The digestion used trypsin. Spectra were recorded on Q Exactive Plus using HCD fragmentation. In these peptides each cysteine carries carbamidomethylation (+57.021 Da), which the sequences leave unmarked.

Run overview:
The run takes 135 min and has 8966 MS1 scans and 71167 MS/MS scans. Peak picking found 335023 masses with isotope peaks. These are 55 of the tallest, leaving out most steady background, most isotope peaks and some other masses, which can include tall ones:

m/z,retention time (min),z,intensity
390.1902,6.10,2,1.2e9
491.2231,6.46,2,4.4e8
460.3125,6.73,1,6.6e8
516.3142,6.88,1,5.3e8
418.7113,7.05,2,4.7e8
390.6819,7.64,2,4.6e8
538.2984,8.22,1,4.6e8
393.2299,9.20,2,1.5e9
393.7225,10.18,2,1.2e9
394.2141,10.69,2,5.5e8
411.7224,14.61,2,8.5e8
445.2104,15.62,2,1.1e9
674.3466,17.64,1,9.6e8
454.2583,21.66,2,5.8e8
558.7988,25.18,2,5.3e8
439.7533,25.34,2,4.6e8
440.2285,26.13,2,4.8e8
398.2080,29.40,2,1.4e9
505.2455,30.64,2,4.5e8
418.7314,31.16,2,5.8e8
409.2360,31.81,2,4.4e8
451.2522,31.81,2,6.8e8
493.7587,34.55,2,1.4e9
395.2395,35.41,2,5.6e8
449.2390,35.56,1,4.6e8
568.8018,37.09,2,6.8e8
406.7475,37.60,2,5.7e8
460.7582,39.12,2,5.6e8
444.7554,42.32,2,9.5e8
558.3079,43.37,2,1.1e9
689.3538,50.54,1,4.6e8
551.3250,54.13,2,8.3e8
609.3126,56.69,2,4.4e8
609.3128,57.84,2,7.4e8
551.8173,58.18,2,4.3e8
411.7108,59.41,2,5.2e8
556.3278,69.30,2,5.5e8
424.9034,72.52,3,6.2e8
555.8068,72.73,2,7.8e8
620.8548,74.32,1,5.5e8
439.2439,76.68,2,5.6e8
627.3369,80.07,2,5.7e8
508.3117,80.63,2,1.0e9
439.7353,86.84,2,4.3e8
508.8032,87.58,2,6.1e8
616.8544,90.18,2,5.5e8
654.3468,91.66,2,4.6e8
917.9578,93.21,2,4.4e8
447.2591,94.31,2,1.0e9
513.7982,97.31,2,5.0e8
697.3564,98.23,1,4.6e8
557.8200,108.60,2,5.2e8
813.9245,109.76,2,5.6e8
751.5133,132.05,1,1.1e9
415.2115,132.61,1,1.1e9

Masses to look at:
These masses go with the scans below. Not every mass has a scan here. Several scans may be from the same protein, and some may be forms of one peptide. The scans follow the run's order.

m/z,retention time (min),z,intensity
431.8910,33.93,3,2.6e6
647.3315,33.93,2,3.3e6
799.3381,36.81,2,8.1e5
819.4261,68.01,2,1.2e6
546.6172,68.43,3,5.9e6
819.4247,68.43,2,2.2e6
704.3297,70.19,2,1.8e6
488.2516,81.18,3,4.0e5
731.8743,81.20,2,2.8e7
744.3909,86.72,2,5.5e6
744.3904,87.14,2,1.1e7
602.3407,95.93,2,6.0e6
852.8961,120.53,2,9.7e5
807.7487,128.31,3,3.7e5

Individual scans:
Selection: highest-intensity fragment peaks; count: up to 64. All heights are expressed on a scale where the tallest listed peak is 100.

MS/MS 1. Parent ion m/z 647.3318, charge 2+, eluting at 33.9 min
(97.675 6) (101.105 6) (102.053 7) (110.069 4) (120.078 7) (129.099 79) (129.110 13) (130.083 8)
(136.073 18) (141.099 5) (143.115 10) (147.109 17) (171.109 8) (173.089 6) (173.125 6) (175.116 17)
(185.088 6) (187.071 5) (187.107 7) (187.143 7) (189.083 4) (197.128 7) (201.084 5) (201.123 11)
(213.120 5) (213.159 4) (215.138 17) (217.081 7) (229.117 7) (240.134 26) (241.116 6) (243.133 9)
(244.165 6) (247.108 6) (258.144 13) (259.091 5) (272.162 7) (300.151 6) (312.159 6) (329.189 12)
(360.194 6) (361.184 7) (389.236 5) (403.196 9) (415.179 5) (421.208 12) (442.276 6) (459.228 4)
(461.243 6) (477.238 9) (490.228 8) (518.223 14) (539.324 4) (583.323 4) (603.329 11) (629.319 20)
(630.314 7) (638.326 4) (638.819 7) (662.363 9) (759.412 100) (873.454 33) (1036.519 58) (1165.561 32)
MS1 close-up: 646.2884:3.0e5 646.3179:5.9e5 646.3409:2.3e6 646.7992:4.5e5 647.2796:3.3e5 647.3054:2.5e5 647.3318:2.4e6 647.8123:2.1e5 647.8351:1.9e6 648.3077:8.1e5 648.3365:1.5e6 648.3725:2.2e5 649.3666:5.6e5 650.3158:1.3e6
Fragment matches: {"175.12": "y1 +R", "329.19": "y3 +GP", "442.28": "y4 +I", "662.36": "y6 +GY", "759.41": "y7 +P", "873.45": "y8 +N", "1036.52": "y9 +Y", "1165.56": "y10 +E", "258.14": "b2 +KE", "421.21": "b3 +Y", "240.13": "b2-H2O", "241.12": "b2-NH3", "403.20": "b3-H2O", "518.22": "b4-NH3", "638.33": "precursor-H2O²⁺", "638.82": "precursor-NH3²⁺"}
Match: KEYNPGYIGPR - 0.99

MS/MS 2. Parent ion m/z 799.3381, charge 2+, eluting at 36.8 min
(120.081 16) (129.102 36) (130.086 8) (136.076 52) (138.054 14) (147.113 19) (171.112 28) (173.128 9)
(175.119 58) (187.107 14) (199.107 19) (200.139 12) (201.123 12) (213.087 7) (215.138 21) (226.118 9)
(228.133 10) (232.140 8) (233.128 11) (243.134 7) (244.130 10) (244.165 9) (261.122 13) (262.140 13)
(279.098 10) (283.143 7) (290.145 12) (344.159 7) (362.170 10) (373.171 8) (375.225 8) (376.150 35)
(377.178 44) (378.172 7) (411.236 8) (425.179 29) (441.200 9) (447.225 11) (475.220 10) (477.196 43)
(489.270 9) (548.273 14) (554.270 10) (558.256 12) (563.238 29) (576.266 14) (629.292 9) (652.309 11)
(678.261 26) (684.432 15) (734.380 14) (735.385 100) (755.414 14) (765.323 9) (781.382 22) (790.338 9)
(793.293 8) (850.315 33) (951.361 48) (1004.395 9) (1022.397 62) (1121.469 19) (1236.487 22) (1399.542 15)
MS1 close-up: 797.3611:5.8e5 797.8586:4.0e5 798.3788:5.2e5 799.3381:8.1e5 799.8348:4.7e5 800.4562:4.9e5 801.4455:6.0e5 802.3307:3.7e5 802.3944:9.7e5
Fragment matches: {"175.12": "y1 +R", "290.15": "y2 +D", "377.18": "y3 +S", "563.24": "y5 +AD", "678.26": "y6 +D", "793.29": "y7 +N(deam)", "850.32": "y8 +G", "951.36": "y9 +T", "1022.40": "y10 +A", "1121.47": "y11 +V", "1236.49": "y12 +D", "1399.54": "y13 +Y", "199.11": "b2 +TP", "362.17": "b3 +Y", "477.20": "b4 +D", "576.27": "b5 +V", "1004.40": "y10-H2O", "344.16": "b3-H2O", "558.26": "b5-H2O", "629.29": "b6-H2O", "171.11": "a2", "548.27": "a5", "233.13": "int. PY-CO", "261.12": "int. PY", "279.10": "int. YD", "376.15": "int. PYD", "475.22": "int. PYDV", "136.08": "immonium Y"}
Match: TPYDVATGN(deam)DADSDR - 0.99

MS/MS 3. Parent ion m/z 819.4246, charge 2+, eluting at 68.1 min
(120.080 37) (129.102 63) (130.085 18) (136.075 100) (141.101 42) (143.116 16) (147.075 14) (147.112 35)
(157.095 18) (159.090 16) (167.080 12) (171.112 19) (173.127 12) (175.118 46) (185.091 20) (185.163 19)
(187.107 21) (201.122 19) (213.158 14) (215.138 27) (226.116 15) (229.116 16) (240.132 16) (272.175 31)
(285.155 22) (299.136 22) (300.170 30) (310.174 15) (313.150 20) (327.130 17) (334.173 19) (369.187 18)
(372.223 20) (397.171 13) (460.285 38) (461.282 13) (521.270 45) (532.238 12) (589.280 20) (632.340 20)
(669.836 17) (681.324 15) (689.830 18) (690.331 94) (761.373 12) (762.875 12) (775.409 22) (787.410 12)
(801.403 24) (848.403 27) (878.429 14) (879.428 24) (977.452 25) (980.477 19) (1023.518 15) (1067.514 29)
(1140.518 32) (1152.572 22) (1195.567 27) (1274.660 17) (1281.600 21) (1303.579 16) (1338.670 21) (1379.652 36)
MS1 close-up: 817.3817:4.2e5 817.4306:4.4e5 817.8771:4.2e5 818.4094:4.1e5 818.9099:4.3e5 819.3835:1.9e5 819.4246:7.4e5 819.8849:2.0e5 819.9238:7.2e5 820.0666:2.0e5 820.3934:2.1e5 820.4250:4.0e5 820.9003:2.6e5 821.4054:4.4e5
Fragment matches: {"147.11": "y1 +K", "310.17": "y2 +Y", "521.27": "y5 +PGG", "1023.52": "y9", "1152.57": "y10 +E", "1338.67": "y12 +SV", "669.84": "y12²⁺", "762.88": "y13²⁺ +W", "300.17": "b2 +IW", "129.10": "y1-H2O", "130.09": "y1-NH3", "632.34": "y6-NH3", "1274.66": "y12-CH4SO", "369.19": "b3-H2O", "272.18": "a2", "136.08": "immonium Y", "159.09": "immonium W"}
Match: IWSVELM(ox)NKPGGYK - 0.99

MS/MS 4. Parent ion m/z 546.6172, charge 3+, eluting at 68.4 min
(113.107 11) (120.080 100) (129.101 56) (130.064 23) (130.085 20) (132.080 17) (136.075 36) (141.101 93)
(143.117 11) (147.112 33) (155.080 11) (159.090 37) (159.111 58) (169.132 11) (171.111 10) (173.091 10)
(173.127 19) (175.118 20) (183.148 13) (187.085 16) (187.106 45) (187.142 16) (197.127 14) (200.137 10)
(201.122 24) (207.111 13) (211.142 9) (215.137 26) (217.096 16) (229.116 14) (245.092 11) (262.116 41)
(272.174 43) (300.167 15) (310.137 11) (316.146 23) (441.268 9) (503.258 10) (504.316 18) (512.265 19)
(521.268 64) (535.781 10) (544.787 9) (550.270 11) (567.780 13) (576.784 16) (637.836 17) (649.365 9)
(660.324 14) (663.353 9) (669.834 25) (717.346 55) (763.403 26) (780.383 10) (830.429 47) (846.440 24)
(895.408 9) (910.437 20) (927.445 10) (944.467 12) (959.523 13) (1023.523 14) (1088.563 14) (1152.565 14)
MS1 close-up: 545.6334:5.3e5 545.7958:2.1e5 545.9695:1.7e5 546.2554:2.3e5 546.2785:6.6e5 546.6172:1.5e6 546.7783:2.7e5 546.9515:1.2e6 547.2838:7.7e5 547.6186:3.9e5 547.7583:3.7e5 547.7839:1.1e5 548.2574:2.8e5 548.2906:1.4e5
Same neutral mass as scan 3, in a different charge state and at about the same time. Recurring here: scan 3's b2, y1, y5, y9, y10 and y12²⁺.
Fragment matches: {"147.11": "y1 +K", "521.27": "y5", "649.37": "y6 +K", "763.40": "y7 +N", "910.44": "y8 +M(ox)", "1023.52": "y9 +L", "512.27": "y9²⁺", "1152.57": "y10 +E", "576.78": "y10²⁺", "669.83": "y12²⁺ +SV", "300.17": "b2 +IW", "129.10": "y1-H2O", "130.09": "y1-NH3", "846.44": "y8-CH4SO", "959.52": "y9-CH4SO", "1088.56": "y10-CH4SO", "544.79": "y10-CH4SO²⁺", "567.78": "y10-H2O²⁺", "637.84": "y12-CH4SO²⁺", "272.17": "a2", "316.15": "int. SVE", "503.26": "int. LM(ox)NK", "136.08": "immonium Y", "159.09": "immonium W"}
Match: IWSVELM(ox)NKPGGYK - 0.99

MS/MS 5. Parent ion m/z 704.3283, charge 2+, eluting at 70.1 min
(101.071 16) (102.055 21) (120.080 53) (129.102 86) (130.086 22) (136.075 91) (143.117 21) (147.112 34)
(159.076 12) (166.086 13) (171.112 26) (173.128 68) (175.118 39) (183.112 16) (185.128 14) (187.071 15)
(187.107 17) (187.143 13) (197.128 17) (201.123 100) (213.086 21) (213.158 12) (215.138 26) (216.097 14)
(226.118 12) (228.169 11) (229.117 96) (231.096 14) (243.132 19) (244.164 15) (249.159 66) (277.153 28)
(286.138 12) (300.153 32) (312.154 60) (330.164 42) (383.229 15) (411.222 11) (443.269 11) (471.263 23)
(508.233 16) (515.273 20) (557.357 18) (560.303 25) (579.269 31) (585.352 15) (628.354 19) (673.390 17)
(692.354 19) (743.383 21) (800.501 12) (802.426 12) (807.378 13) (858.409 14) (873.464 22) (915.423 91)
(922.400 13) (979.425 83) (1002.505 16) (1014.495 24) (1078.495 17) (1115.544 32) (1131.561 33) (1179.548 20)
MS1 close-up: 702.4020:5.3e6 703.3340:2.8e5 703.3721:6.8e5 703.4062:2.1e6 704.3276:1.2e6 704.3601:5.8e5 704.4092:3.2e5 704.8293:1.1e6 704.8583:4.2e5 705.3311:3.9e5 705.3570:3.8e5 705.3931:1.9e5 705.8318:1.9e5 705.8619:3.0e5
Fragment matches: {"175.12": "y1 +R", "508.23": "y3 +WM(ox)", "579.27": "y4 +A", "692.35": "y5 +I", "807.38": "y6 +D", "922.40": "y7 +D", "979.43": "y8 +G", "1078.50": "y9 +V", "1179.55": "y10 +T", "229.12": "b2 +VE", "330.16": "b3 +T", "515.27": "y4-CH4SO", "628.35": "y5-CH4SO", "743.38": "y6-CH4SO", "858.41": "y7-CH4SO", "915.42": "y8-CH4SO", "1014.50": "y9-CH4SO", "1115.54": "y10-CH4SO", "312.15": "b3-H2O", "411.22": "b4-H2O", "201.12": "a2", "300.15": "int. DIA", "102.06": "immonium E"}
Match: VETVGDDIAWM(ox)R - 0.90

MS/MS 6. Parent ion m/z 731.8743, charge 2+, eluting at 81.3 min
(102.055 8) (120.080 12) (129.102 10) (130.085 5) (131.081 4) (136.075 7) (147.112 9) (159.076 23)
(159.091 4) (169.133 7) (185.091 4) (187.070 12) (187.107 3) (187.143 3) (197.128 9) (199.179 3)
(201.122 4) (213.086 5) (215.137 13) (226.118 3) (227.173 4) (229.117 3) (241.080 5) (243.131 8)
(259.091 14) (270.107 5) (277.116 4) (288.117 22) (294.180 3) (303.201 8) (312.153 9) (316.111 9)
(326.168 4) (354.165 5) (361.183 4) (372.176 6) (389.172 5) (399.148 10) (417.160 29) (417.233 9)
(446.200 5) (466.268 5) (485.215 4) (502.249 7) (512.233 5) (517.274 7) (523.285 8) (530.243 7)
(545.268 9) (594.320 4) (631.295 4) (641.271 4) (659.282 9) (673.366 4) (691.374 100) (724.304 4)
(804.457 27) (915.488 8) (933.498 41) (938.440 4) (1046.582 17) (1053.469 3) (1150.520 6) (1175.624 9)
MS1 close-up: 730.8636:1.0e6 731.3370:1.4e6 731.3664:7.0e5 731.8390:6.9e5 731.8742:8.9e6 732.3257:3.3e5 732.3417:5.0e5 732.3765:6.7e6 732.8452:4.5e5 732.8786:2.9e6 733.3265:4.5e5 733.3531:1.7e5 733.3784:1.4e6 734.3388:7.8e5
Fragment matches: {"147.11": "y1 +K", "303.20": "y3 +GV", "466.27": "y4 +Y", "523.29": "y5 +G", "594.32": "y6 +A", "691.37": "y7 +P", "804.46": "y8 +I", "933.50": "y9 +Q(deam)", "1046.58": "y10 +I", "1175.62": "y11 +E", "159.08": "b2 +TG", "288.12": "b3 +E", "417.16": "b4 +E", "530.24": "b5 +I", "659.28": "b6 +Q(deam)", "129.10": "y1-H2O", "130.09": "y1-NH3", "270.11": "b3-H2O", "399.15": "b4-H2O", "512.23": "b5-H2O", "641.27": "b6-H2O", "131.08": "a2", "502.25": "a5", "187.07": "int. GE", "215.14": "int. EI-CO", "226.12": "int. PAG", "241.08": "int. EE-H2O", "243.13": "int. EI", "259.09": "int. EE", "316.11": "int. GEE", "354.17": "int. EEI-H2O", "372.18": "int. EEI", "446.20": "int. PAGYG", "545.27": "int. PAGYGV", "102.06": "immonium E", "136.08": "immonium Y"}
Match: TGEEIQ(deam)IPAGYGVK - 0.99

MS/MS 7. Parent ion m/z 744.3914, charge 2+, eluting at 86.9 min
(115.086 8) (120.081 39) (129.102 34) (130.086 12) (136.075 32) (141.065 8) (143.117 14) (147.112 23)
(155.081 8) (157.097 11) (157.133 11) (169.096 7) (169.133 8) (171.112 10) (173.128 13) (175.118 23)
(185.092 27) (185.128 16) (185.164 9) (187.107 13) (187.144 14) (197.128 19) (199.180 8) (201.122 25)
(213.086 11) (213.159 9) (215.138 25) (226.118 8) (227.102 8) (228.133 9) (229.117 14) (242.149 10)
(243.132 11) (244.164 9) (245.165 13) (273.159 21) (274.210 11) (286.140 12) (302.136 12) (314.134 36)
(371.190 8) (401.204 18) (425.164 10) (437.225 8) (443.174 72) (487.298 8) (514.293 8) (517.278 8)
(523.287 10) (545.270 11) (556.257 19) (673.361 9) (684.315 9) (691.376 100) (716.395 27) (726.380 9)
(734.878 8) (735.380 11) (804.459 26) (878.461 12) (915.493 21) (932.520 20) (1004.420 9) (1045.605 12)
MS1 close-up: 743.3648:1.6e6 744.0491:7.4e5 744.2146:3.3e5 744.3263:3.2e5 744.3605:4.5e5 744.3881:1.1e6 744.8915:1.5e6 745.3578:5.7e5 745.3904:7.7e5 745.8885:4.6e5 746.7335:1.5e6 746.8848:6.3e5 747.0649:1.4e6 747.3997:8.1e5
Relative to scan 6, this peptide measures about 25.03 Da heavier. Shared peaks include that scan's y1, y5, y7 and y8. Shifted by that mass: scan 6's b6 to 684.32.
Fragment matches: {"147.11": "y1 +K", "523.29": "y5", "691.38": "y7 +PA", "804.46": "y8 +I", "932.52": "y9 +Q", "1045.61": "y10 +I", "185.09": "b2 +(+26)-TG", "314.13": "b3 +E", "443.17": "b4 +E", "556.26": "b5 +I", "684.32": "b6 +Q", "129.10": "y1-H2O", "130.09": "y1-NH3", "915.49": "y9-NH3", "425.16": "b4-H2O", "157.10": "a2", "286.14": "a3", "735.38": "precursor-H2O²⁺", "169.10": "int. PA", "215.14": "int. EI-CO", "226.12": "int. PAG", "242.15": "int. IQ", "243.13": "int. EI", "371.19": "int. EIQ", "545.27": "int. PAGYGV", "136.08": "immonium Y"}
Match: (+26)-TGEEIQIPAGYGVK - 0.90

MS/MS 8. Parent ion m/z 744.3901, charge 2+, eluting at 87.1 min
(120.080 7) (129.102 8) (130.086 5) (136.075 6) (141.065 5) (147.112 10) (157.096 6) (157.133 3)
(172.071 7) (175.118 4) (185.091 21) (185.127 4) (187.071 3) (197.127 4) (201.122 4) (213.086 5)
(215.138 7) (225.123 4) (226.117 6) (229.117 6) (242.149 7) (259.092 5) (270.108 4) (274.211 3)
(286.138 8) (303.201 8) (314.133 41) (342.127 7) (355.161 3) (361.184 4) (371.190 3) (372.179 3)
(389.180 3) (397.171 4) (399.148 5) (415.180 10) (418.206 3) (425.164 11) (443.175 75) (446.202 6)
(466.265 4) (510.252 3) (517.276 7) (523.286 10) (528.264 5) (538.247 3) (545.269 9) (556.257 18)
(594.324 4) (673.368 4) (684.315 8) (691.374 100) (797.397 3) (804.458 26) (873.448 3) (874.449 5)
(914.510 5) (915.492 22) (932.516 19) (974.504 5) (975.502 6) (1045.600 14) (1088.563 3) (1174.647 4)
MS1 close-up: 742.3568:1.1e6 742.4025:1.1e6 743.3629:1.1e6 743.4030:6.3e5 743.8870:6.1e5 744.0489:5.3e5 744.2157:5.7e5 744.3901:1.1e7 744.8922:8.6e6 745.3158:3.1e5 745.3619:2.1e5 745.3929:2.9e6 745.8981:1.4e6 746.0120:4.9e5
The same precursor as scan 7 and at about the same time. Recurring here: that scan's b5, b6, y1, y5, y7, y8, y9 and y10.
Fragment matches: {"147.11": "y1 +K", "303.20": "y3 +GV", "466.27": "y4 +Y", "523.29": "y5 +G", "594.32": "y6 +A", "691.37": "y7 +P", "804.46": "y8 +I", "932.52": "y9 +Q", "1045.60": "y10 +I", "1174.65": "y11 +E", "185.09": "b2 +(+26)-TG", "314.13": "b3 +E", "443.18": "b4 +E", "556.26": "b5 +I", "684.32": "b6 +Q", "797.40": "b7 +I", "129.10": "y1-H2O", "130.09": "y1-NH3", "915.49": "y9-NH3", "425.16": "b4-H2O", "538.25": "b5-H2O", "157.10": "a2", "286.14": "a3", "415.18": "a4", "528.26": "a5", "187.07": "int. GE", "226.12": "int. PAG", "242.15": "int. IQ", "259.09": "int. EE", "371.19": "int. EIQ", "389.18": "int. PAGY", "446.20": "int. PAGYG", "545.27": "int. PAGYGV", "136.08": "immonium Y"}
Match: (+26)-TGEEIQIPAGYGVK - 0.90

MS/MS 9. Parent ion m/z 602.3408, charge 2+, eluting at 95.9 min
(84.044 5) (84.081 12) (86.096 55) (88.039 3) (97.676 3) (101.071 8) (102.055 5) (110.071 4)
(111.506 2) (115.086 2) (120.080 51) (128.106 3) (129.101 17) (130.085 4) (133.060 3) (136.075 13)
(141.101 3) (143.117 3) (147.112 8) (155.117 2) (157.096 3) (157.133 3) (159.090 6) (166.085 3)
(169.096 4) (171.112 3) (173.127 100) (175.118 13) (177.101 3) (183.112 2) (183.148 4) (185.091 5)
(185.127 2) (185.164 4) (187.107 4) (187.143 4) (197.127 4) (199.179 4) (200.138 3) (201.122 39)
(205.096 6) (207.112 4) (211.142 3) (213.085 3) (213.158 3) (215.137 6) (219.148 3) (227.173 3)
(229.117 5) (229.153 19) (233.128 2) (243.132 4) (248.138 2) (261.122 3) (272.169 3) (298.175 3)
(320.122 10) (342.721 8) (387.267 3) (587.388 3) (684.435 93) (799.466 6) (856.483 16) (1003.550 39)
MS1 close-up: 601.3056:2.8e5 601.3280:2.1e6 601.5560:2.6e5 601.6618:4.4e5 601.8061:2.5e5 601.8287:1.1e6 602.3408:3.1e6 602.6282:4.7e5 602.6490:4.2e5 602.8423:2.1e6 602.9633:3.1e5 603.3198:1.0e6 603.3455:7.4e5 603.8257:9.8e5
Fragment matches: {"175.12": "y1 +R", "387.27": "y3 +LV", "587.39": "y5 +SL", "684.44": "y6 +P", "342.72": "y6²⁺", "799.47": "y7 +D", "856.48": "y8 +G", "1003.55": "y9 +F", "201.12": "b2 +TV", "183.11": "b2-H2O", "173.13": "a2", "157.10": "int. PS-CO", "177.10": "int. FG-CO", "185.09": "int. PS", "185.16": "int. LV-CO", "199.18": "int. LL-CO", "205.10": "int. FG", "213.09": "int. DP", "213.16": "int. LV", "227.17": "int. LL", "298.18": "int. PSL", "320.12": "int. FGD", "86.10": "immonium L/I", "88.04": "immonium D", "120.08": "immonium F"}
Match: TVFGDPSLLVR - 0.99

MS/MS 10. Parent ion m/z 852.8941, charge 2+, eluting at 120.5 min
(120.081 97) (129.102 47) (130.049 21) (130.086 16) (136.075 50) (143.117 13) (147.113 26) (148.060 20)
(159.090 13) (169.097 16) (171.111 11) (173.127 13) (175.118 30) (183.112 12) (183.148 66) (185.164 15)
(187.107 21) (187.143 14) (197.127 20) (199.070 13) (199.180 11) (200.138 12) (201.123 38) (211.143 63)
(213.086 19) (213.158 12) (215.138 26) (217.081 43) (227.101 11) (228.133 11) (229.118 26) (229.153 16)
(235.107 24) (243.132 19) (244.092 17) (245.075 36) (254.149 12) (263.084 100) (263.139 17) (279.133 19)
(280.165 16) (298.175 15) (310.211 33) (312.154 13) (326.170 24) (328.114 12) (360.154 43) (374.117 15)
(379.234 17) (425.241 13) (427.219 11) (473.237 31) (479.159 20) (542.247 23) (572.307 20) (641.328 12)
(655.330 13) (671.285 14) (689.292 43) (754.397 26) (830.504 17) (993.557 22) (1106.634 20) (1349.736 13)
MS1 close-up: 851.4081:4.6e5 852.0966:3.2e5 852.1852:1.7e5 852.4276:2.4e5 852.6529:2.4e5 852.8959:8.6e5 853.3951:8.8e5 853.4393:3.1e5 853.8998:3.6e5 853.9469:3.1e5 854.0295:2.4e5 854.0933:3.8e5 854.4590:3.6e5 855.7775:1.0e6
Fragment matches: {"148.06": "y1 +E", "263.08": "y2 +D", "479.16": "y4 +SE", "689.29": "y6 +PL", "360.15": "b3 +DFP", "473.24": "b4 +I", "572.31": "b5 +V", "130.05": "y1-H2O", "245.08": "y2-H2O", "374.12": "y3-H2O", "671.29": "y6-H2O", "641.33": "b6-H2O", "754.40": "b7-H2O", "235.11": "a2", "280.17": "int. PLS-H2O", "298.18": "int. PLS", "310.21": "int. PIV", "326.17": "int. DPL", "427.22": "int. PLSE", "542.25": "int. PLSED", "120.08": "immonium F"}
Match: DFPIVSIEDPLSEDE - 0.99

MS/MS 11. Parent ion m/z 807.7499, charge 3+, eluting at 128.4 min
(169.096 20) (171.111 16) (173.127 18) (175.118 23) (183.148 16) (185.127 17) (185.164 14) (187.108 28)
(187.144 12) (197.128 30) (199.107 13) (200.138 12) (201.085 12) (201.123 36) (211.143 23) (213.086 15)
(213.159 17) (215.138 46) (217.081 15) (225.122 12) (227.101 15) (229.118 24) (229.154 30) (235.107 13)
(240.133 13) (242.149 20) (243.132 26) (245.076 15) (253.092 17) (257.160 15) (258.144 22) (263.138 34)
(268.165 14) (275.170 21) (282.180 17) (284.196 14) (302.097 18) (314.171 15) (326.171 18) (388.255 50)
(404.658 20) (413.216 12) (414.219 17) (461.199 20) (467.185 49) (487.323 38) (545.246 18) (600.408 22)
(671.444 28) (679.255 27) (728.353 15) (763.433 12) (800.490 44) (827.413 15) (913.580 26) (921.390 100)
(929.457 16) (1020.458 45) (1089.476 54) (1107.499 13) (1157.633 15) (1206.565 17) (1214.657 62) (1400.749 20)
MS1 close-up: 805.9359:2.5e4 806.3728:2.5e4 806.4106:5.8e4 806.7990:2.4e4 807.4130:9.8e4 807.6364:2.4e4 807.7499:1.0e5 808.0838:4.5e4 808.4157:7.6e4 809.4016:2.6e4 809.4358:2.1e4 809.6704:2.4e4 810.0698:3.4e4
Fragment matches: {"275.17": "y2 +QK", "388.26": "y3 +L", "487.32": "y4 +V", "600.41": "y5 +L", "671.44": "y6 +A", "800.49": "y7 +E", "913.58": "y8 +I", "1157.63": "y10 +DE", "1214.66": "y11 +G", "1400.75": "y13 +SV", "253.09": "b2 +HD", "467.19": "b4 +VD", "404.66": "b7²⁺ +PDE", "921.39": "b8 +I", "461.20": "b8²⁺", "1020.46": "b9 +V", "1107.50": "b10 +S", "1206.57": "b11 +V", "257.16": "y2-H2O", "258.14": "y2-NH3", "1089.48": "b10-H2O", "545.25": "b10-H2O²⁺", "169.10": "int. VS-H2O", "185.13": "int. AL", "185.16": "int. IV-CO", "187.11": "int. VS", "201.09": "int. EA", "213.09": "int. DP", "213.16": "int. IV", "215.14": "int. EI-CO", "217.08": "int. DE-CO", "225.12": "int. EI-H2O", "242.15": "int. LQ", "243.13": "int. EI", "245.08": "int. DE", "284.20": "int. ALV", "302.10": "int. GDE", "314.17": "int. IEA"}
Match: HDVDPDEIVSVGDEIEALVLQK selected as M+1 - 0.99

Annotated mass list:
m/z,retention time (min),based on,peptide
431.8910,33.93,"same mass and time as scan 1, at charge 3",KEYNPGYIGPR
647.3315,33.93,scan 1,KEYNPGYIGPR
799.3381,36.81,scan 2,TPYDVATGN(deam)DADSDR
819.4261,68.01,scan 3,IWSVELM(ox)NKPGGYK
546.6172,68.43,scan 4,IWSVELM(ox)NKPGGYK
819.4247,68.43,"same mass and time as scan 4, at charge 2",IWSVELM(ox)NKPGGYK
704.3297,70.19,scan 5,VETVGDDIAWM(ox)R
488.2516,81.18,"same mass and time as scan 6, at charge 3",TGEEIQ(deam)IPAGYGVK
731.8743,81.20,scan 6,TGEEIQ(deam)IPAGYGVK
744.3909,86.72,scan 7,(+26)-TGEEIQIPAGYGVK
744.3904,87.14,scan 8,(+26)-TGEEIQIPAGYGVK
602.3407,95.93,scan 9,TVFGDPSLLVR
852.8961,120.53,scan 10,DFPIVSIEDPLSEDE
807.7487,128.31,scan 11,HDVDPDEIVSVGDEIEALVLQK selected as M+1